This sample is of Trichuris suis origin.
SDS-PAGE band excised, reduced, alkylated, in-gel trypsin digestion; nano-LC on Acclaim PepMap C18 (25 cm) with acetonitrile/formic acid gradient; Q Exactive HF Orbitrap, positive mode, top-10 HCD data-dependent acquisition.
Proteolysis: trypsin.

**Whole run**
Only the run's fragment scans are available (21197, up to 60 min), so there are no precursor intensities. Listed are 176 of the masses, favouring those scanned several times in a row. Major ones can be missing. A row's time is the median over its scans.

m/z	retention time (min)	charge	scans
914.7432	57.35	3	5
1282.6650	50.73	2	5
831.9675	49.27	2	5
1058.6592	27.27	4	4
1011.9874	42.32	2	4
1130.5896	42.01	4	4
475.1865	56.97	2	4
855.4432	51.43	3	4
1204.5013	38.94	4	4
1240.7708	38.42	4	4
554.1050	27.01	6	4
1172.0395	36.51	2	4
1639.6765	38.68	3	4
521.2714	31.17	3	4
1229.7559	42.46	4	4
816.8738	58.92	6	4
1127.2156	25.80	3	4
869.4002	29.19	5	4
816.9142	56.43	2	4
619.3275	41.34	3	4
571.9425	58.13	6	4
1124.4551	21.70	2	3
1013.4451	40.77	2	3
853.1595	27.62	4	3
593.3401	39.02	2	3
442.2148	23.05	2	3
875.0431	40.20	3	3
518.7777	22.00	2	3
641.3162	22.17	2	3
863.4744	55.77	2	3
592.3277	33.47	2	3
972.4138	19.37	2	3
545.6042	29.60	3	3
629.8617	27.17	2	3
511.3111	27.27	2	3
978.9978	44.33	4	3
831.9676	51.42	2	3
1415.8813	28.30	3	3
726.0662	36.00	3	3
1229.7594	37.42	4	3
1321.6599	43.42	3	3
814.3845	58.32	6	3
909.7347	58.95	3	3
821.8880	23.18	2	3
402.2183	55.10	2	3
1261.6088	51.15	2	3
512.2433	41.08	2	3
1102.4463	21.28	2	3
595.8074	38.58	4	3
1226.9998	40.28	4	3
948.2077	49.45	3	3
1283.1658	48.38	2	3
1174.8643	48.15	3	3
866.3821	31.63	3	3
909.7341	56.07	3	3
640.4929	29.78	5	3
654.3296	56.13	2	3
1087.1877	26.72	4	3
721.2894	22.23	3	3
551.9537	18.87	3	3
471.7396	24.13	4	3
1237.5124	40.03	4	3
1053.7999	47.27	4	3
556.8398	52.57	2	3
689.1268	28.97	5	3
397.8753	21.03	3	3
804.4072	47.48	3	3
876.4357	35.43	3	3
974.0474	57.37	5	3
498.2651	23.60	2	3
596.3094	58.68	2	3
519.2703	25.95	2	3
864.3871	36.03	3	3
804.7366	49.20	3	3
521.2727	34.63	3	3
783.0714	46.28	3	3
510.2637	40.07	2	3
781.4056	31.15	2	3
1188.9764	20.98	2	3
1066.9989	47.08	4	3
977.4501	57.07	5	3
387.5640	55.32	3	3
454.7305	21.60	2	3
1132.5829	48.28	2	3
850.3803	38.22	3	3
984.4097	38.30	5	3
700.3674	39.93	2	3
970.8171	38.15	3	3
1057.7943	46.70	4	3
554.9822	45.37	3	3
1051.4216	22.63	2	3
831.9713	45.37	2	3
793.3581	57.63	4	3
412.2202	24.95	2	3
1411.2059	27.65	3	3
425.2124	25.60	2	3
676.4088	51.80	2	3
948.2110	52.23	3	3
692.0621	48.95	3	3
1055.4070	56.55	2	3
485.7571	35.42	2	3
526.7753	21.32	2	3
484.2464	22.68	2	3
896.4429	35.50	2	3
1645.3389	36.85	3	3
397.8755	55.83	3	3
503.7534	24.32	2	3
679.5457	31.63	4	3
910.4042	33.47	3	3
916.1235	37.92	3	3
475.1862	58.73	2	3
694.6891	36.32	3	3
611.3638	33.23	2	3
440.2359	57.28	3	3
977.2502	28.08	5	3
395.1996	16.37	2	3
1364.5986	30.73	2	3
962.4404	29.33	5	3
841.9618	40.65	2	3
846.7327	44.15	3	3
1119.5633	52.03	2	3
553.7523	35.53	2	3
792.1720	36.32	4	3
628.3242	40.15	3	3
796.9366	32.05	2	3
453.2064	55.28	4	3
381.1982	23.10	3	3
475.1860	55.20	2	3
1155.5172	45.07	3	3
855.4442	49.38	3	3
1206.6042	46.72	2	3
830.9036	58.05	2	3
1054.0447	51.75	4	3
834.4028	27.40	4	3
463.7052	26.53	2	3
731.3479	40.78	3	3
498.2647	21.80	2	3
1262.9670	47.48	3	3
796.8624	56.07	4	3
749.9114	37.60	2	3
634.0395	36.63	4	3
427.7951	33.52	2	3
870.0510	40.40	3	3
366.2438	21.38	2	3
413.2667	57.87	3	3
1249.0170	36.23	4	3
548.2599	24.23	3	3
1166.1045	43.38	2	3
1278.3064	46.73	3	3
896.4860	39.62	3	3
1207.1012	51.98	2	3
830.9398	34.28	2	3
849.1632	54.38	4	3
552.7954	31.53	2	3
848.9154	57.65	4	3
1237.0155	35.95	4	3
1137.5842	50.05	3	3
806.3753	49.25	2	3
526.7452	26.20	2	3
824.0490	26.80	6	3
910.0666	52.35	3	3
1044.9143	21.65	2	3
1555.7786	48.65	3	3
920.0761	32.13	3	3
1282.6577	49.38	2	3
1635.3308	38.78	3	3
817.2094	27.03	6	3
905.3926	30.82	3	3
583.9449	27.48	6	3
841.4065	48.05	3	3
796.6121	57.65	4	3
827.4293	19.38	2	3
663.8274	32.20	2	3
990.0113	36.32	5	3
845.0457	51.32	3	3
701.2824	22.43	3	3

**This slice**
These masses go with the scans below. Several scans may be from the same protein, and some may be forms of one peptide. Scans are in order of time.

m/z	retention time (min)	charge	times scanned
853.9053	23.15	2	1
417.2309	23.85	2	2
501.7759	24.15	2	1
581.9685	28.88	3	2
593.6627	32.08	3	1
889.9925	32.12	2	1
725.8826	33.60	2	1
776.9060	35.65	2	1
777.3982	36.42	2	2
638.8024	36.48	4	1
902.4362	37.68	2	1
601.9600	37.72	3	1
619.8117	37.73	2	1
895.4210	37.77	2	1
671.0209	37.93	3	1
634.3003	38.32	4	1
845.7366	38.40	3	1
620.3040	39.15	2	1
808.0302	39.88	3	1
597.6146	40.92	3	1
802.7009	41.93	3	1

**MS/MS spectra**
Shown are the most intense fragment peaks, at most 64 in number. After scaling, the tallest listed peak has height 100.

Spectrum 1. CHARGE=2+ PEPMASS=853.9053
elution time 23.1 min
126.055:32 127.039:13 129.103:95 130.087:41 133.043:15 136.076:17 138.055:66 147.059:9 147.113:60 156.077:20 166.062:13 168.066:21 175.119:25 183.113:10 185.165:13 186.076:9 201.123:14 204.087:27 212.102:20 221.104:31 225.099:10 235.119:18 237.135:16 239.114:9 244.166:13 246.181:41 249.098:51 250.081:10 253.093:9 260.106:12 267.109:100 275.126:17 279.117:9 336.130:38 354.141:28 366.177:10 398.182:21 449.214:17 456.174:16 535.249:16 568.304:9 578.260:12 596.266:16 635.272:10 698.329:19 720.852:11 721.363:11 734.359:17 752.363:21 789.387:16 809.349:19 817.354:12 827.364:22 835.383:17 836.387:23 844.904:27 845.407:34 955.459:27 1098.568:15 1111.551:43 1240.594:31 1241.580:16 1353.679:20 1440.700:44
Fragment annotation:
267.109: b2
129.103: y1-18
147.113: y1
249.098: b2-18
1440.700: y12
1111.551: y9
130.087: y1-17
246.181: y2
336.130: b3-18
845.407: precursor-17^2
1240.594: y10
354.141: b3
844.904: precursor-18^2
955.459: y7
827.364: y6
752.363: b7
1353.679: y11
809.349: y6-18
698.329: y5
136.076: Y immonium
734.359: b7-18
449.214: b4-18
789.387: y13^2
596.266: b5
535.249: y4
133.043: C(cam) immonium
201.123: int(SL)
578.260: b5-18
720.852: y12^2
635.272: b6-18
225.099: int(HS)
183.113: int(SL-18)
239.114: a2
Best candidate: EHSLEGVKEYC[Carbamidomethyl]EVK
Match confidence: 99%
Protein: Aldehyde dehydrogenase domain-containing protein (M514_00083, A0A085NU01)

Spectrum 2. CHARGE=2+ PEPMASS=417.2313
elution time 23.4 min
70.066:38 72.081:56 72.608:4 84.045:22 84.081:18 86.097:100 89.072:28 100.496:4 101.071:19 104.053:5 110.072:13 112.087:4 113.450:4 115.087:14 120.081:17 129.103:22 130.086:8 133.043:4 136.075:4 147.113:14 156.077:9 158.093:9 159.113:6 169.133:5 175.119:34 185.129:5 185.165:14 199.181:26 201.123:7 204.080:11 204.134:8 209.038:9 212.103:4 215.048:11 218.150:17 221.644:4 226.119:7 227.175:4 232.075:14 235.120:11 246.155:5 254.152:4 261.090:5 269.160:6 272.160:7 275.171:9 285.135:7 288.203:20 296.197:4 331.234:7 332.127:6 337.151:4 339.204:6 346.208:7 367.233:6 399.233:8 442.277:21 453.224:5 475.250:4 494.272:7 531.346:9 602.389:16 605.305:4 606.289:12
Fragment annotation:
86.097: L/I immonium
199.181: a2
84.045: E-18 immonium
129.103: y1-18
84.081: K-17 immonium
147.113: y1
606.289: y6
275.171: y3
204.134: y2
130.086: y1-17
346.208: y4
332.127: int(MEA)
104.053: M immonium
227.175: b2
475.250: y5
Best candidate: LIMEAAGK selected as M+1
Match confidence: 90%
Protein: Aldehyde dehydrogenase domain-containing protein (M514_00083, A0A085NU01)

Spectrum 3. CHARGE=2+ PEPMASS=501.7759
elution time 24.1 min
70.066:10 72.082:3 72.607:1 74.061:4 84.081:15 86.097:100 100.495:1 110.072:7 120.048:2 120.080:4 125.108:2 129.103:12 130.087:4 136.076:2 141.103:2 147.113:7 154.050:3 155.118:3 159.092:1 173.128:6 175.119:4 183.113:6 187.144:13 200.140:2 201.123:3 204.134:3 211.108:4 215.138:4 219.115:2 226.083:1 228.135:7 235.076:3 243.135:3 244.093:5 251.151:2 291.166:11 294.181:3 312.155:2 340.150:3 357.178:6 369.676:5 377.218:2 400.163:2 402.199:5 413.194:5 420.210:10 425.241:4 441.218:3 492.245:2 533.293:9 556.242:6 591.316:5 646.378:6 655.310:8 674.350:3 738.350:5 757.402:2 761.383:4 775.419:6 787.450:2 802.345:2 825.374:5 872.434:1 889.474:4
Fragment annotation:
86.097: L/I immonium
84.081: K-17 immonium
129.103: y1-18
291.166: y3
420.210: y4
533.293: y5
228.135: b2
147.113: y1
775.419: y7
646.378: y6
357.178: b3
402.199: y4-18
244.093: int(NE)
130.087: y1-17
215.138: int(EL-28)
211.108: b2-17
204.134: y2
340.150: b3-17
243.135: int(EL)
757.402: y7-18
200.140: a2
226.083: int(NE-18)
872.434: y8-17
Best candidate: INELIESGK
Match confidence: 99%
Protein: Aldehyde dehydrogenase domain-containing protein (M514_00083, A0A085NU01)
Likely interfering peptide: LSM[Oxidation]VDM[Oxidation]FK [z=2] - b2 201.123, y2 294.181, y3 441.218, y4 556.242, y5 655.310, y6 802.345

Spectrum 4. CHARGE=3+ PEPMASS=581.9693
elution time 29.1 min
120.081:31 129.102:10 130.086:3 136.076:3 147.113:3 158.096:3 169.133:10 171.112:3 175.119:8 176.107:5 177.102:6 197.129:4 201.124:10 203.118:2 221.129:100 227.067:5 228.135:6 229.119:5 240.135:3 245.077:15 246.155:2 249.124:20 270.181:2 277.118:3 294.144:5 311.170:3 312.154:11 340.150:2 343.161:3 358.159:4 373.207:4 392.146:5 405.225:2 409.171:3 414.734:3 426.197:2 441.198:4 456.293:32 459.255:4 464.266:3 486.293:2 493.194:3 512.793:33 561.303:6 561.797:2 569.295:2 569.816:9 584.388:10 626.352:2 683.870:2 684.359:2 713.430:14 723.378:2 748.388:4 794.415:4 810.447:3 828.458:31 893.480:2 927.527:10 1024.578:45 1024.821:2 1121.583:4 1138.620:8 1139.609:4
Fragment annotation:
221.129: a2
1024.578: y9
512.793: y9^2
456.293: y4
120.081: F immonium
828.458: y7
249.124: b2
245.077: int(ED)
713.430: y6
312.154: int(PVD)
201.124: int(DI-28)
169.133: int(PV-28)
584.388: y5
927.527: y8
569.816: y10^2
1138.620: y10
175.119: y1
561.303: y10-17^2
228.135: int(IN)
392.146: int(FED)
229.119: int(DI)
227.067: int(ED-18)
358.159: int(EDI)
441.198: int(PVDE)
197.129: int(PV)
748.388: y13^2
414.734: y7^2
464.266: y8^2
343.161: int(DIN)
810.447: y7-18
493.194: b4
277.118: int(FE)
311.170: int(NPV)
683.870: y12^2
569.295: int(PVDEK)
340.150: int(EDI-18)
626.352: y11^2
426.197: int(NPVD)
246.155: y2
Best candidate: TFEDINPVDEKPIAR
Match confidence: 99%
Protein: Aldehyde dehydrogenase domain-containing protein (M514_00083, A0A085NU01)

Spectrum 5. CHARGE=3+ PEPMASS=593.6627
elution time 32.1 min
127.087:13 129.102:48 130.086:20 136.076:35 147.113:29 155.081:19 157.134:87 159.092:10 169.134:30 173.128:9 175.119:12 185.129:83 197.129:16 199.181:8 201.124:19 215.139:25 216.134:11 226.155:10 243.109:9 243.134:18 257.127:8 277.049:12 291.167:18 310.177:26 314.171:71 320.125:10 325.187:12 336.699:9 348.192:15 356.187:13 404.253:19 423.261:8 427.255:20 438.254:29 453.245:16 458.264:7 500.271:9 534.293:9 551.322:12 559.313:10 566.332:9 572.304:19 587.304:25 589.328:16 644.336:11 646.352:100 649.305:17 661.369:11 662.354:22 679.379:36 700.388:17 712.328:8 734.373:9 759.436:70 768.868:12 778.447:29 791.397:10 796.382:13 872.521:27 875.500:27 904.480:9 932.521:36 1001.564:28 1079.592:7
Fragment annotation:
129.102: y1-18
932.521: y8
679.379: y5
136.076: Y immonium
438.254: y7^2
147.113: y1
778.447: y6
875.500: y7
310.177: y2
587.304: b5
662.354: y5-17
130.086: y1-17
201.124: b2
700.388: b6
453.245: int(PVQQ)
551.322: y4
325.187: int(PVQ)
661.369: y11^2
559.313: a5
173.128: a2
904.480: b8
500.271: int(KEEI)
566.332: int(PVQQI)
534.293: y4-17
423.261: y3
458.264: b4
1079.592: y9
Best candidate: ISKEEIFGPVQQIYK
Match confidence: 99%
Protein: Aldehyde dehydrogenase domain-containing protein (M514_00083, A0A085NU01)
Likely interfering peptide: AIEILGGQLGSK [z=2] - b2 185.129, y3 291.167, b3 314.171, y4 404.253, b4 427.255, y6 589.328, y7 646.352, y8 759.436, y9 872.521, y10 1001.564

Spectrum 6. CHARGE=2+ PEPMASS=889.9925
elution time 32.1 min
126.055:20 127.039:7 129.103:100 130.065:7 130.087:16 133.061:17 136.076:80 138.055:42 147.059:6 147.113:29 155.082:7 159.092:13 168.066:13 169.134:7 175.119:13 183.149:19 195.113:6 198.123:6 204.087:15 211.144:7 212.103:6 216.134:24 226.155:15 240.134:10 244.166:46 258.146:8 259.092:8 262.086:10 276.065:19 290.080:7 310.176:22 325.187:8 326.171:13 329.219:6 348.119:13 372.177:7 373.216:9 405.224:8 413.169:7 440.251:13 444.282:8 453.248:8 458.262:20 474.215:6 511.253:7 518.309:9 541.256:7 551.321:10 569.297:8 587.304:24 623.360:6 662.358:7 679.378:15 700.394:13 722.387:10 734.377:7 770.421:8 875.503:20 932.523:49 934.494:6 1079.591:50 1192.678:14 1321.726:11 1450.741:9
The same neutral mass as scan 5, at another charge and at about the same time. Shared peaks include scan 5's b6, y1, y2, y4, y5, y7, y8 and y9.
Fragment annotation:
129.103: y1-18
136.076: Y immonium
1079.591: y9
932.523: y8
147.113: y1
216.134: int(SK)
587.304: b5
310.176: y2
875.503: y7
458.262: b4
130.087: y1-17
679.378: y5
1192.678: y10
700.394: b6
440.251: b4-18
1321.726: y11
240.134: int(KE-18)
551.321: y4
569.297: b5-18
453.248: int(PVQQ)
258.146: int(KE)
259.092: int(EE)
325.187: int(PVQ)
372.177: int(EEI)
155.082: int(GP)
662.358: y5-17
329.219: b3
198.123: int(SK-18)
Best candidate: ISKEEIFGPVQQIYK
Match confidence: 99%
Protein: Aldehyde dehydrogenase domain-containing protein (M514_00083, A0A085NU01)

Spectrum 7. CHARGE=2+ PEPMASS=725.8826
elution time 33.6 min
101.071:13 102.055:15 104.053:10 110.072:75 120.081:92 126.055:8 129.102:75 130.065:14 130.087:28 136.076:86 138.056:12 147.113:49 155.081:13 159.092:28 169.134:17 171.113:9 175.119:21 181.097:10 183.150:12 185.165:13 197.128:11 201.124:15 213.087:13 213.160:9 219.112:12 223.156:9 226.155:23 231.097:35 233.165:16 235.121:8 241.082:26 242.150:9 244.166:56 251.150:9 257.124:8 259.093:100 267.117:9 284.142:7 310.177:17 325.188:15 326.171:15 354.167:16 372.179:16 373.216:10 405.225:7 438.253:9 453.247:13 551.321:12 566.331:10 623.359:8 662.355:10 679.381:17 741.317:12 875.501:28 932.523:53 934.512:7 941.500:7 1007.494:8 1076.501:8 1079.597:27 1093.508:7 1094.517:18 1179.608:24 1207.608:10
Against scan 5, the neutral mass is about 328.22 Da lighter. Shared peaks include that scan's y1, y2, y4, y5, y7, y7^2, y8 and y9. Moved by the same mass: that scan's b5 to 259.093 (b2 here), b6 to 372.179 (b3 here).
Fragment annotation:
259.093: b2
120.081: F immonium
136.076: Y immonium
129.102: y1-18
932.523: y8
147.113: y1
231.097: a2
130.087: y1-17
875.501: y7
1079.597: y9
241.082: b2-18
169.134: int(PV-28)
310.177: y2
679.381: y5
372.179: b3
354.167: b3-18
102.055: a1
325.188: int(PVQ)
453.247: int(PVQQ)
155.081: int(GP)
101.071: Q immonium
551.321: y4
197.128: int(PV)
662.355: y5-17
566.331: int(PVQQI)
242.150: int(QI)
438.253: y7^2
257.124: int(QQ)
Best candidate: EEIFGPVQQIYK
Match confidence: 99%
Protein: Aldehyde dehydrogenase domain-containing protein (M514_00083, A0A085NU01)

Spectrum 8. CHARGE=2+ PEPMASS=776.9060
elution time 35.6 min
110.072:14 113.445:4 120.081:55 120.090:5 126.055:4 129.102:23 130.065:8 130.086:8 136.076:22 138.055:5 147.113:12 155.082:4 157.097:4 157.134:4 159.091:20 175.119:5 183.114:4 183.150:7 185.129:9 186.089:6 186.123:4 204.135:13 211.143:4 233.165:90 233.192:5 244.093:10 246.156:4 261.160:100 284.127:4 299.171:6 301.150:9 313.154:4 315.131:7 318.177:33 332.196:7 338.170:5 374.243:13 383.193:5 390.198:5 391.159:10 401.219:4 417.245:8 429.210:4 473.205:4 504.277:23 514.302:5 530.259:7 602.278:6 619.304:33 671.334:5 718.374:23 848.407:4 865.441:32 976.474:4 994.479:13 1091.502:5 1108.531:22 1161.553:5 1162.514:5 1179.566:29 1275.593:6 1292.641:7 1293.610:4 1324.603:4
Fragment annotation:
261.160: b2
233.165: a2
120.081: F immonium
619.304: y6
318.177: y3
865.441: y8
1179.566: y11
718.374: y7
504.277: y5
129.102: y1-18
1108.531: y10
994.479: y9
204.135: y2
374.243: b3
147.113: y1
244.093: int(NE)
391.159: int(NEF)
185.129: int(IA)
301.150: y3-17
130.086: y1-17
417.245: y4
1292.641: y12
332.196: int(FIA)
315.131: int(ANE)
186.089: int(AN)
299.171: int(IAN)
602.278: y6-17
1091.502: y10-17
1161.553: y11-18
671.334: b6-17
157.134: int(IA-28)
186.123: y2-18
848.407: y8-17
976.474: y9-18
Best candidate: LFIANEFVDSVNGK
Match confidence: 99%
Protein: Aldehyde dehydrogenase domain-containing protein (M514_00083, A0A085NU01)

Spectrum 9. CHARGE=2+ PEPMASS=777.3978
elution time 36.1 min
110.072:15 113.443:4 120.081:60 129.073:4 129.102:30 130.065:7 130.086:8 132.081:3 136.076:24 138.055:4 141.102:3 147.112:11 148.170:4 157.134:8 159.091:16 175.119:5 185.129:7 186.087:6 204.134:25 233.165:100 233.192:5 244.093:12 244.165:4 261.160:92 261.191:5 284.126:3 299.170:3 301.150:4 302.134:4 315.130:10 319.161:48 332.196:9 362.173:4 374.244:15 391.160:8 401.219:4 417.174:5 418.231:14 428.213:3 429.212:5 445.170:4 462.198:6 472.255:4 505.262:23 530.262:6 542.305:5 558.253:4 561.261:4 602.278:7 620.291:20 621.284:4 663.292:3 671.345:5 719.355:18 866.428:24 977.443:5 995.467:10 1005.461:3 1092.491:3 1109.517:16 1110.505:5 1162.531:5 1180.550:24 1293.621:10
Relative to scan 8, this peptide measures about 0.98 Da heavier. Shared peaks include that scan's b2, b3, y1 and y2. Moved by the same mass: scan 8's y3 to 319.161, y4 to 418.231, y5 to 505.262, y6 to 620.291, y7 to 719.355.
Fragment annotation:
233.165: a2
261.160: b2
120.081: F immonium
319.161: y3
129.102: y1-18
204.134: y2
866.428: y8
1180.550: y11
505.262: y5
620.291: y6
719.355: y7
1109.517: y10
374.244: b3
418.231: y4
244.093: int(NE)
147.112: y1
315.130: int(ANE)
1293.621: y12
995.467: y9
332.196: int(FIA)
391.160: int(NEF)
157.134: int(IA-28)
130.086: y1-17
602.278: y6-18
185.129: int(IA)
462.198: int(ANEF)
186.087: int(AN)
1162.531: y11-18
671.345: b6-17
542.305: b5-17
362.173: int(FVD)
301.150: y3-18
302.134: y3-17
1092.491: y10-17
299.170: int(IAN)
428.213: int(IANE)
Best candidate: LFIANEFVDSVN[Deamidated]GK
Match confidence: 99%
Protein: Aldehyde dehydrogenase domain-containing protein (M514_00083, A0A085NU01)

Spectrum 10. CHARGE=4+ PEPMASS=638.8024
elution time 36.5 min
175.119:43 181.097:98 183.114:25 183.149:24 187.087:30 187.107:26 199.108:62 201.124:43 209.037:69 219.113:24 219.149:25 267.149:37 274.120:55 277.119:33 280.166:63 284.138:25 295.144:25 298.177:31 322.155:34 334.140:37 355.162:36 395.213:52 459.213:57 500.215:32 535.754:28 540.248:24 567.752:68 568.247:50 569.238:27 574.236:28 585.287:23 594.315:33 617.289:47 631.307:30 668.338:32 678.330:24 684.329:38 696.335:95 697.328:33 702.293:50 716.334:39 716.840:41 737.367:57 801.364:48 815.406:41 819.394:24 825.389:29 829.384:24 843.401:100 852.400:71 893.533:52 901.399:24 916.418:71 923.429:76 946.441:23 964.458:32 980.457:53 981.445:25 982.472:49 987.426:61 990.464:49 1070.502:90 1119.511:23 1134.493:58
Fragment annotation:
843.401: b7
696.335: b6
1070.502: y9-64
923.429: y8-64
916.418: b16-17^2
567.752: y9^2
280.166: int(PTV-18)
987.426: y8
1134.493: y9
737.367: y6-64
459.213: y3
980.457: b17-17^2
395.213: y3-64
702.293: y5
990.464: b8
801.364: y6
617.289: y10^2
175.119: y1
716.840: y12^2 isotope
815.406: a7
716.334: y12^2
334.140: int(EGF)
322.155: y2
668.338: a6
298.177: int(PTV)
631.307: int(PTVFAD)
825.389: b7-18
535.754: y9-64^2
574.236: y4
678.330: b6-18
585.287: y10-64^2
1119.511: b9
Best candidate: KFSEGFFFEPTVFADVQDHM[Oxidation]R selected as M+2
Match confidence: 98%
Protein: Aldehyde dehydrogenase domain-containing protein (M514_00083, A0A085NU01)

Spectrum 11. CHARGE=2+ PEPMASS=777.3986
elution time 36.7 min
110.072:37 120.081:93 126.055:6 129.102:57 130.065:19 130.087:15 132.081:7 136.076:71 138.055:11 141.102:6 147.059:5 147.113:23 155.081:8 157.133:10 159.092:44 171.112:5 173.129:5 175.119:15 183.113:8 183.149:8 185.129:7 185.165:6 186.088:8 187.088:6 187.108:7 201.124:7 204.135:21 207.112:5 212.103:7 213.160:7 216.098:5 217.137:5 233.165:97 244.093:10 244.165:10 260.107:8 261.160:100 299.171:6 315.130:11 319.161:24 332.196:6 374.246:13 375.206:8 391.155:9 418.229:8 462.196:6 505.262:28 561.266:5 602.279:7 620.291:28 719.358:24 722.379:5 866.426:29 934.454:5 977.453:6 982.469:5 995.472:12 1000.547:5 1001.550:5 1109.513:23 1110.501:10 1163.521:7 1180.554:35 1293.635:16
Same precursor as scan 9. Shared peaks include that scan's y5, y6, y7, y8, y9, y10, y11 and y12.
Fragment annotation:
261.160: b2
233.165: a2
120.081: F immonium
129.102: y1-18
1180.554: y11
866.426: y8
620.291: y6
505.262: y5
319.161: y3
719.358: y7
1109.513: y10
147.113: y1
204.135: y2
1293.635: y12
130.087: y1-17
374.246: b3
995.472: y9
315.130: int(ANE)
244.093: int(NE)
157.133: int(IA-28)
418.229: y4
186.088: int(AN)
185.129: int(IA)
1163.521: y11-17
187.108: y2-17
602.279: y6-18
299.171: int(IAN)
977.453: y9-18
462.196: int(ANEF)
332.196: int(FIA)
216.098: int(NE-28)
Best candidate: LFIANEFVDSVN[Deamidated]GK
Match confidence: 99%
Protein: Aldehyde dehydrogenase domain-containing protein (M514_00083, A0A085NU01)

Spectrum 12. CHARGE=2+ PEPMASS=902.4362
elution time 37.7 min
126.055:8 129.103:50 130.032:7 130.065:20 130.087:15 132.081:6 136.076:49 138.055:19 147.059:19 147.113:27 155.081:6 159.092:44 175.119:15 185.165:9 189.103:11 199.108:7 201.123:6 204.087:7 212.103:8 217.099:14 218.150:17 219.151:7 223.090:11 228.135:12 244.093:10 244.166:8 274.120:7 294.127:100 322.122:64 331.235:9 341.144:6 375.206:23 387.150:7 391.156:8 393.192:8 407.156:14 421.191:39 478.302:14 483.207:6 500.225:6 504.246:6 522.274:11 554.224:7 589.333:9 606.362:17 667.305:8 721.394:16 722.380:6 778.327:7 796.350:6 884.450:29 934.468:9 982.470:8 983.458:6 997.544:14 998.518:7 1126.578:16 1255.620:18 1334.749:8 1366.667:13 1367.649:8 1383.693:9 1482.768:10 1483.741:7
Fragment annotation:
294.127: a2
322.122: b2
129.103: y1-18
136.076: Y immonium
421.191: b3
884.450: y7
147.113: y1
375.206: int(FVQ)
147.059: a1
1255.620: y10
218.150: y2
606.362: y5
1126.578: y9
721.394: y6
130.087: y1-17
997.544: y8
478.302: y4
407.156: int(YDQ)
1366.667: y11-17
228.135: int(VQ)
244.093: int(DQ)
1383.693: y11
589.333: y5-17
331.235: y3
393.192: a3
554.224: int(YDQF)
387.150: int(QEE)
504.246: int(FVQE)
201.123: y2-17
Best candidate: C[Propionamide]FVQEEIYDQFIAK
Match confidence: 75%
Protein: Aldehyde dehydrogenase domain-containing protein (M514_00083, A0A085NU01), if the peptide is right

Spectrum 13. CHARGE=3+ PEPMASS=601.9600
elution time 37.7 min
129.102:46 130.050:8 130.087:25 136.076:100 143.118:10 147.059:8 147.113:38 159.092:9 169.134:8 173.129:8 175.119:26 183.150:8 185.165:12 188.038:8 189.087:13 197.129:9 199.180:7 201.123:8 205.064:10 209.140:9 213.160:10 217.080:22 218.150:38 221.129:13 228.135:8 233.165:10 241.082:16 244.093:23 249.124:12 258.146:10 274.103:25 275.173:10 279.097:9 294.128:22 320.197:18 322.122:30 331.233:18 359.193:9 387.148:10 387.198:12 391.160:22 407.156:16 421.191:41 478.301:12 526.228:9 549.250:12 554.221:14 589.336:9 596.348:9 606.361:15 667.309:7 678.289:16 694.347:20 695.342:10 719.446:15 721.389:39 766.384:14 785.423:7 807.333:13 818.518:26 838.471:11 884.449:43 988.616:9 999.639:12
Fragment annotation:
136.076: Y immonium
129.102: y1-18
884.449: y7
421.191: b3
721.389: y6
147.113: y1
218.150: y2
322.122: b2
130.087: y1-17
244.093: int(DQ)
391.160: int(DQF)
294.128: a2
331.233: y3
407.156: int(YDQ)
678.289: b5
606.361: y5
554.221: int(YDQF)
807.333: b6
478.301: y4
549.250: b4
387.148: int(QEE)
279.097: int(YD)
589.336: y5-17
147.059: a1
228.135: int(VQ)
201.123: y2-17
Best candidate: C[Propionamide]FVQEEIYDQFIAK
Match confidence: 75%
Protein: Aldehyde dehydrogenase domain-containing protein (M514_00083, A0A085NU01), if the peptide is right

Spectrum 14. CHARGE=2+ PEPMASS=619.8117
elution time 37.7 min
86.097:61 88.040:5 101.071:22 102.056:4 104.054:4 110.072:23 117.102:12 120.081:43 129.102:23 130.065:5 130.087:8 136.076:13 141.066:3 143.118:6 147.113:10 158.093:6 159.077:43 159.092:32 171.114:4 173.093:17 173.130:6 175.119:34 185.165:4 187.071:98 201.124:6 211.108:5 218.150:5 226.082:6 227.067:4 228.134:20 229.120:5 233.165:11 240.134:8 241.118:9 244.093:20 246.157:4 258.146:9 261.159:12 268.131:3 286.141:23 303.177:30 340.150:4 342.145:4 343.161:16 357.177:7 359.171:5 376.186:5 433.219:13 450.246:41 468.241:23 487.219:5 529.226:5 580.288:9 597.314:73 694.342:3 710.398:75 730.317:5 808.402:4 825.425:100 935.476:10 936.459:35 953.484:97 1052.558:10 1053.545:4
Fragment annotation:
825.425: y7
187.071: b2
953.484: y8
710.398: y6
597.314: y5
86.097: L/I immonium
159.077: a2
120.081: F immonium
450.246: y4
175.119: y1
303.177: y3
286.141: b3
468.241: y8-18^2
101.071: Q immonium
228.134: int(VQ)
244.093: int(QD)
343.161: int(VQD)
433.219: y4-17
261.159: int(IF)
233.165: int(IF-28)
1052.558: y9
935.476: y8-18
258.146: a3
580.288: y5-17
357.177: int(QDI)
143.118: int(AV-28)
158.093: y1-17
201.124: int(DI-28)
88.040: a1
229.120: int(DI)
376.186: int(DIF)
529.226: b5
246.157: y2
171.114: int(AV)
808.402: y7-17
268.131: b3-18
Best candidate: DAVQDIFFGAR
Match confidence: 99%
Protein: Aldehyde dehydrogenase domain-containing protein (M514_00083, A0A085NU01)

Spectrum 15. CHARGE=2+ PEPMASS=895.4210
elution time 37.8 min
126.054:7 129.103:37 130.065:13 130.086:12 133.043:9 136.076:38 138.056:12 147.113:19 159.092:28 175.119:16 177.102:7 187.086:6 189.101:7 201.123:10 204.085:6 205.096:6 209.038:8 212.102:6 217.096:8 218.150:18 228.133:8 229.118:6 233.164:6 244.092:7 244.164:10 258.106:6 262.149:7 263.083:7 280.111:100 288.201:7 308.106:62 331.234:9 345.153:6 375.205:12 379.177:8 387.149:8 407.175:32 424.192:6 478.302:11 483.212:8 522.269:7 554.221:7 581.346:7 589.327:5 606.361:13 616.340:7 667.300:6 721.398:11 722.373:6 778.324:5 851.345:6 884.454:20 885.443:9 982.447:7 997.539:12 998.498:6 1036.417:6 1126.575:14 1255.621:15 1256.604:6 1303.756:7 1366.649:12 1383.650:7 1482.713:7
Fragment annotation:
280.111: a2
308.106: b2
136.076: Y immonium
129.103: y1-18
407.175: b3
884.454: y7
147.113: y1
218.150: y2
1255.621: y10
1126.575: y9
606.361: y5
130.086: y1-17
1366.649: y11-17
997.539: y8
375.205: int(FVQ)
478.302: y4
201.123: y2-17
133.043: a1
331.234: y3
387.149: int(QEE)
379.177: a3
228.133: int(VQ)
554.221: int(YDQF)
244.092: int(DQ)
258.106: int(QE)
Best candidate: C[Carbamidomethyl]FVQEEIYDQFIAK
Match confidence: 90%
Protein: Aldehyde dehydrogenase domain-containing protein (M514_00083, A0A085NU01)

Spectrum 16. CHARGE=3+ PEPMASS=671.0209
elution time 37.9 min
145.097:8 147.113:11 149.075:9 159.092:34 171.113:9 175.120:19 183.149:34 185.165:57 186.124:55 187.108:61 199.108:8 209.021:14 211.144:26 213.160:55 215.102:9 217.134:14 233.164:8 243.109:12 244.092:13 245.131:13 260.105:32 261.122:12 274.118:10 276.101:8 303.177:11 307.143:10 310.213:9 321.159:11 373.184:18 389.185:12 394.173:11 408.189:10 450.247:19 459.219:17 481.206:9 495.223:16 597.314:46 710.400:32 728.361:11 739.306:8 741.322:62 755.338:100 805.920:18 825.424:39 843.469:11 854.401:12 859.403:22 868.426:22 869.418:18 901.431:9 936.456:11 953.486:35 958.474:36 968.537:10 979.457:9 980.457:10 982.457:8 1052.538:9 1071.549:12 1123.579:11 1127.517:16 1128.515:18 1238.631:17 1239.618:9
Fragment annotation:
187.108: a2
597.314: y5
825.424: y7
953.486: y8
710.400: y6
450.247: y4
175.120: y1
805.920: y14^2
1238.631: y11
303.177: y3
1123.579: y10
936.456: y8-17
1052.538: y9
215.102: b2
Best candidate: DVGKPFKDAVQDIFFGAR selected as M+1
Match confidence: 99%
Protein: Aldehyde dehydrogenase domain-containing protein (M514_00083, A0A085NU01)

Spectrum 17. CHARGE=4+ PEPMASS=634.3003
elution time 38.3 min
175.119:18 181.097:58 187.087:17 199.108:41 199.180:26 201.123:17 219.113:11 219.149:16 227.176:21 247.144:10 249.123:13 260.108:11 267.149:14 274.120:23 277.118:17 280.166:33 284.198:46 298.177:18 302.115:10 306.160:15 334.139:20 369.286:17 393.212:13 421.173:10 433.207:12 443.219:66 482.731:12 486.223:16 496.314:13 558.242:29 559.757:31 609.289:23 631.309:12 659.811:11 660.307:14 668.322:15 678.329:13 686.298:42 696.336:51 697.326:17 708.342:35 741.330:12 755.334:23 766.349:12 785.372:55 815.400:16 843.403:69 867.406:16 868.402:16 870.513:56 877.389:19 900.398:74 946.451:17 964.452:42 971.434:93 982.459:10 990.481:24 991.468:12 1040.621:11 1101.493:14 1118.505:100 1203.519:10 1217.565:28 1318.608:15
Fragment annotation:
1118.505: y9
971.434: y8
900.398: y7
843.403: b7
443.219: y3
181.097: int(PT-18)
785.372: y6
696.336: b6
686.298: y5
199.108: int(PT)
708.342: y12^2
280.166: int(PTV-18)
559.757: y9^2
558.242: y4
1217.565: y10
990.481: b8
609.289: y10^2
334.139: int(EGF)
175.119: y1
298.177: int(PTV)
201.123: int(TV)
277.118: int(FE)
486.223: y8^2
219.149: int(VF-28)
1318.608: y11
306.160: y2
1101.493: b9-18
660.307: y11^2 isotope
249.123: int(FE-28)
678.329: b6-18
433.207: int(VFAD)
631.309: int(PTVFAD)
219.113: int(FA)
659.811: y11^2
421.173: int(FSEG)
247.144: int(VF)
Best candidate: KFSEGFFFEPTVFADVQDHMR
Match confidence: 99%
Protein: Aldehyde dehydrogenase domain-containing protein (M514_00083, A0A085NU01)

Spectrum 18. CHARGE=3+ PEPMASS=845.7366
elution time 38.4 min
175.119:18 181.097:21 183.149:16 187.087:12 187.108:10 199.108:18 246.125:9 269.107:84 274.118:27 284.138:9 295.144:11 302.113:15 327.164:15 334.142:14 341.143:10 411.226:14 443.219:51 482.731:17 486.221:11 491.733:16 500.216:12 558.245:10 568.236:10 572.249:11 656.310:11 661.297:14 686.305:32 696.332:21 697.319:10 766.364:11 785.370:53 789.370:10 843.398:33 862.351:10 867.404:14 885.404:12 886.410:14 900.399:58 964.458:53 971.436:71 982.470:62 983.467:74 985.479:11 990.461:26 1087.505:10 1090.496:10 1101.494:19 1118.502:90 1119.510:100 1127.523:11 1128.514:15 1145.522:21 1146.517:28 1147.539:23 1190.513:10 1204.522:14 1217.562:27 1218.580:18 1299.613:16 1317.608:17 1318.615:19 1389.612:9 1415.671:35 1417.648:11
Fragment annotation:
1119.510: b9
1118.502: y9
269.107: int(HM)
971.436: y8
900.399: y7
785.370: y6
443.219: y3
1415.671: y12
843.398: b7
686.305: y5
1217.562: y10
990.461: b8
181.097: int(PT-18)
696.332: b6
1318.615: y11
1101.494: b9-18
175.119: y1
199.108: int(PT)
1317.608: b11
1299.613: b11-18
334.142: int(EGF)
295.144: int(FF)
486.221: y8^2
558.245: y4
Best candidate: KFSEGFFFEPTVFADVQDHMR selected as M+1
Match confidence: 99%
Protein: Aldehyde dehydrogenase domain-containing protein (M514_00083, A0A085NU01)

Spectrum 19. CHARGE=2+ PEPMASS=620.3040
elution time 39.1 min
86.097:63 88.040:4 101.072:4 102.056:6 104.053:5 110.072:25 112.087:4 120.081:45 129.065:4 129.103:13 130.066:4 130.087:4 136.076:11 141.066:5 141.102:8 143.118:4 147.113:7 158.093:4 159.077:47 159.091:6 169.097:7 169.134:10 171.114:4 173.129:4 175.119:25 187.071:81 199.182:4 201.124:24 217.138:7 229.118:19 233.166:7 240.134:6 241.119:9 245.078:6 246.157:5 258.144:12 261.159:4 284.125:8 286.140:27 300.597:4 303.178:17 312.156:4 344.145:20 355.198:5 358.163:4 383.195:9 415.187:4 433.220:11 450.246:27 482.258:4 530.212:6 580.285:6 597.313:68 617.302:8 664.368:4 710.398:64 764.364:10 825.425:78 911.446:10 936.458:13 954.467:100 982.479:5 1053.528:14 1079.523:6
Against scan 14, this peptide measures about 0.98 Da heavier. The peaks in common include scan 14's b3, y1, y2, y3, y4, y5, y6 and y7. Moved by the same mass: that scan's b5 to 530.212, y8 to 954.467, y9 to 1053.528.
Fragment annotation:
954.467: y8
187.071: b2
825.425: y7
597.313: y5
710.398: y6
86.097: L/I immonium
159.077: a2
120.081: F immonium
286.140: b3
450.246: y4
175.119: y1
201.124: int(VQ[Deamidated]-28)
344.145: int(VQ[Deamidated]D)
229.118: int(VQ[Deamidated])
303.178: y3
1053.528: y9
936.458: y8-18
258.144: a3
433.220: y4-17
233.166: int(IF-28)
580.285: y5-17
245.078: int(Q[Deamidated]D)
530.212: b5
246.157: y2
261.159: int(IF)
415.187: b4
101.072: int(GA-28)
158.093: y1-17
88.040: a1
112.087: R-17 immonium
171.114: int(AV)
143.118: int(AV-28)
129.065: int(GA)
358.163: int(Q[Deamidated]DI)
Best candidate: DAVQ[Deamidated]DIFFGAR
Match confidence: 99%
Protein: Aldehyde dehydrogenase domain-containing protein (M514_00083, A0A085NU01)

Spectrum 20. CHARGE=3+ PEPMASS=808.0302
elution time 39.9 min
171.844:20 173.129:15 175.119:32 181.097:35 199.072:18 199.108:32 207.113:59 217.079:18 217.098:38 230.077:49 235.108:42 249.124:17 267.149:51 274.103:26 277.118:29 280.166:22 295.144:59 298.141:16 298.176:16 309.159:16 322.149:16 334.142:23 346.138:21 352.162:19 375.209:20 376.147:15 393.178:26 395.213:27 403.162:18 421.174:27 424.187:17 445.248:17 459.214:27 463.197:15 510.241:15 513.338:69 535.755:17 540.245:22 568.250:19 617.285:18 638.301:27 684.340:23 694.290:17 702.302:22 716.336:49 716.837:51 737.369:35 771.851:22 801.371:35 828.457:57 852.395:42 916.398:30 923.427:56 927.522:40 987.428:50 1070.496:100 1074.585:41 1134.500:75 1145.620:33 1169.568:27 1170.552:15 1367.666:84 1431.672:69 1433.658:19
Fragment annotation:
1070.496: y9-64
1367.666: y12-64
1134.500: y9
1431.672: y12
207.113: a2
716.837: y12^2 isotope
987.428: y8
716.336: y12^2
852.395: y7-64
235.108: b2
217.098: b2-18
737.369: y6-64
801.371: y6
175.119: y1
916.398: y7
638.301: y5-64
421.174: b4
395.213: y3-64
459.214: y3
1169.568: y10-64
274.103: int(SEG)
393.178: a4
334.142: int(EGF)
684.340: y12-64^2
702.302: y5
280.166: int(PTV-18)
771.851: y13-18^2
540.245: a5
346.138: b3-18
568.250: b5
403.162: b4-18
617.285: y10^2
445.248: int(PTVF)
424.187: int(FFE)
298.176: int(PTV)
322.149: y2
510.241: y4-64
Best candidate: FSEGFFFEPTVFADVQDHM[Oxidation]R
Match confidence: 99%
Protein: Aldehyde dehydrogenase domain-containing protein (M514_00083, A0A085NU01)

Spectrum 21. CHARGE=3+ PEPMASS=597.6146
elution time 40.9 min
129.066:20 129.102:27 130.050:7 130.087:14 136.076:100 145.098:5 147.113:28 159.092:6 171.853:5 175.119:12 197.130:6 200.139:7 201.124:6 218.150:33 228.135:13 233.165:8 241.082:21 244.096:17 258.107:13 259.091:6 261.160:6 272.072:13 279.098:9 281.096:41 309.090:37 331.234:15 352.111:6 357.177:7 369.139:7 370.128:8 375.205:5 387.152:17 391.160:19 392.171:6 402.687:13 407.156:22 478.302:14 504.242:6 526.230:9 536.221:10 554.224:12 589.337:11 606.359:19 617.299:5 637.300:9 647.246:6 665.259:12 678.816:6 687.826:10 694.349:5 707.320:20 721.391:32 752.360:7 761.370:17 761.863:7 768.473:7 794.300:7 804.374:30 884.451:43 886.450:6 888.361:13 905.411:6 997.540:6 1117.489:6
Fragment annotation:
136.076: Y immonium
884.451: y7
218.150: y2
721.391: y6
147.113: y1
129.102: y1-18
407.156: int(YDQ)
391.160: int(DQF)
606.359: y5
331.234: y3
130.087: y1-17
478.302: y4
554.224: int(YDQF)
665.259: b5
589.337: y5-17
536.221: b4
794.300: b6
200.139: y2-18
647.246: b5-18
201.124: y2-17
997.540: y8
504.242: int(DQFI)
Best candidate: C[Carbamidomethyl]FVQ[Deamidated]EEIYDQFIAK
Match confidence: 40%
Protein: Aldehyde dehydrogenase domain-containing protein (M514_00083, A0A085NU01), if the peptide is right

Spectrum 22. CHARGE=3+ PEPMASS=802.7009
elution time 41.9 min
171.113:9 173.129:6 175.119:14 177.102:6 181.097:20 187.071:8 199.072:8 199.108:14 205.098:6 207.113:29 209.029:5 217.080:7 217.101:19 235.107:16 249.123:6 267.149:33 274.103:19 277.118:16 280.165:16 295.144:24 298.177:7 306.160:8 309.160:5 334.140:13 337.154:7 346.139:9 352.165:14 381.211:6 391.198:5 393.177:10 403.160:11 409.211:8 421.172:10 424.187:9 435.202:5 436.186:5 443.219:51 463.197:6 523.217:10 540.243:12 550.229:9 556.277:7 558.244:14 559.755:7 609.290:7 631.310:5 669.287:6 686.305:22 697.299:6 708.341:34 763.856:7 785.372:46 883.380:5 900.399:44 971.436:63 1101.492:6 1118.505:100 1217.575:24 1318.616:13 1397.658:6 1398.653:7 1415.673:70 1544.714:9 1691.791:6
Compared with scan 20, the neutral mass is about 15.99 Da lighter. Shared peaks include that scan's b2, b4 and y1. Moved by the same mass: scan 20's y2 to 306.160, y3 to 443.219, y5 to 686.305, y6 to 785.372, y7 to 900.399.
Fragment annotation:
1118.505: y9
1415.673: y12
971.436: y8
443.219: y3
785.372: y6
900.399: y7
708.341: y12^2
267.149: int(FF-28)
207.113: a2
295.144: int(FF)
1217.575: y10
686.305: y5
181.097: int(PT-18)
274.103: int(SEG)
277.118: int(FE)
280.165: int(PTV-18)
235.107: b2
199.108: int(PT)
175.119: y1
352.165: int(GFF)
558.244: y4
1318.616: y11
334.140: int(EGF)
403.160: b4-18
393.177: a4
421.172: b4
1544.714: y13
346.139: b3-18
171.113: int(PT-28)
550.229: b5-18
424.187: int(FFE)
306.160: y2
187.071: int(EG)
199.072: int(SE-18)
763.856: y13-18^2
559.755: y9^2
298.177: int(PTV)
1398.653: y12-17
217.080: int(SE)
609.290: y10^2
1397.658: y12-18
177.102: int(GF-28)
249.123: int(FE-28)
205.098: int(GF)
1691.791: y14
697.299: b6-18
631.310: int(PTVFAD)
883.380: y7-17
Best candidate: FSEGFFFEPTVFADVQDHMR
Match confidence: 99%
Protein: Aldehyde dehydrogenase domain-containing protein (M514_00083, A0A085NU01)

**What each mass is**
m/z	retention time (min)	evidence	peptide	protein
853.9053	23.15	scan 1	EHSLEGVKEYC[Carbamidomethyl]EVK	Aldehyde dehydrogenase domain-containing protein (A0A085NU01)
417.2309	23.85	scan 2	LIMEAAGK selected as M+1	Aldehyde dehydrogenase domain-containing protein (A0A085NU01)
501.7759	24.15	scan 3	INELIESGK	Aldehyde dehydrogenase domain-containing protein (A0A085NU01)
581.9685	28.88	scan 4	TFEDINPVDEKPIAR	Aldehyde dehydrogenase domain-containing protein (A0A085NU01)
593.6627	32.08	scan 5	ISKEEIFGPVQQIYK	Aldehyde dehydrogenase domain-containing protein (A0A085NU01)
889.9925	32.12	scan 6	ISKEEIFGPVQQIYK	Aldehyde dehydrogenase domain-containing protein (A0A085NU01)
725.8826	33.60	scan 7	EEIFGPVQQIYK	Aldehyde dehydrogenase domain-containing protein (A0A085NU01)
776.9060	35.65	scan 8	LFIANEFVDSVNGK	Aldehyde dehydrogenase domain-containing protein (A0A085NU01)
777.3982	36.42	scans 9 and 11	LFIANEFVDSVN[Deamidated]GK	Aldehyde dehydrogenase domain-containing protein (A0A085NU01)
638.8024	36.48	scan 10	KFSEGFFFEPTVFADVQDHM[Oxidation]R selected as M+2	Aldehyde dehydrogenase domain-containing protein (A0A085NU01)
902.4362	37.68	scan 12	C[Propionamide]FVQEEIYDQFIAK (uncertain)	Aldehyde dehydrogenase domain-containing protein (A0A085NU01), if the peptide is right
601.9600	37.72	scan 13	C[Propionamide]FVQEEIYDQFIAK (uncertain)	Aldehyde dehydrogenase domain-containing protein (A0A085NU01), if the peptide is right
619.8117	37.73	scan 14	DAVQDIFFGAR	Aldehyde dehydrogenase domain-containing protein (A0A085NU01)
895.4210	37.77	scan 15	C[Carbamidomethyl]FVQEEIYDQFIAK	Aldehyde dehydrogenase domain-containing protein (A0A085NU01)
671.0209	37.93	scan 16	DVGKPFKDAVQDIFFGAR selected as M+1	Aldehyde dehydrogenase domain-containing protein (A0A085NU01)
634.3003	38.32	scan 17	KFSEGFFFEPTVFADVQDHMR	Aldehyde dehydrogenase domain-containing protein (A0A085NU01)
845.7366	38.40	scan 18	KFSEGFFFEPTVFADVQDHMR selected as M+1	Aldehyde dehydrogenase domain-containing protein (A0A085NU01)
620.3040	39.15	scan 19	DAVQ[Deamidated]DIFFGAR	Aldehyde dehydrogenase domain-containing protein (A0A085NU01)
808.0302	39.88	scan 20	FSEGFFFEPTVFADVQDHM[Oxidation]R	Aldehyde dehydrogenase domain-containing protein (A0A085NU01)
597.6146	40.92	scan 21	C[Carbamidomethyl]FVQ[Deamidated]EEIYDQFIAK (only a guess)	Aldehyde dehydrogenase domain-containing protein (A0A085NU01), if the peptide is right
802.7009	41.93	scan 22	FSEGFFFEPTVFADVQDHMR	Aldehyde dehydrogenase domain-containing protein (A0A085NU01)

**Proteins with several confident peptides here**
- Scans 1, 2, 3, 4, 5, 6, 7, 8, 9, 10, 11, 14, 15, 16, 17, 18, 19, 20 and 22: 12 peptides of Aldehyde dehydrogenase domain-containing protein (M514_00083, A0A085NU01). These scans cover residues 19-47, 106-123, 248-255, 304-317, 350-358, 371-406 and 473-486 of its 497 residues. Scans 12, 13 and 21 may belong here too.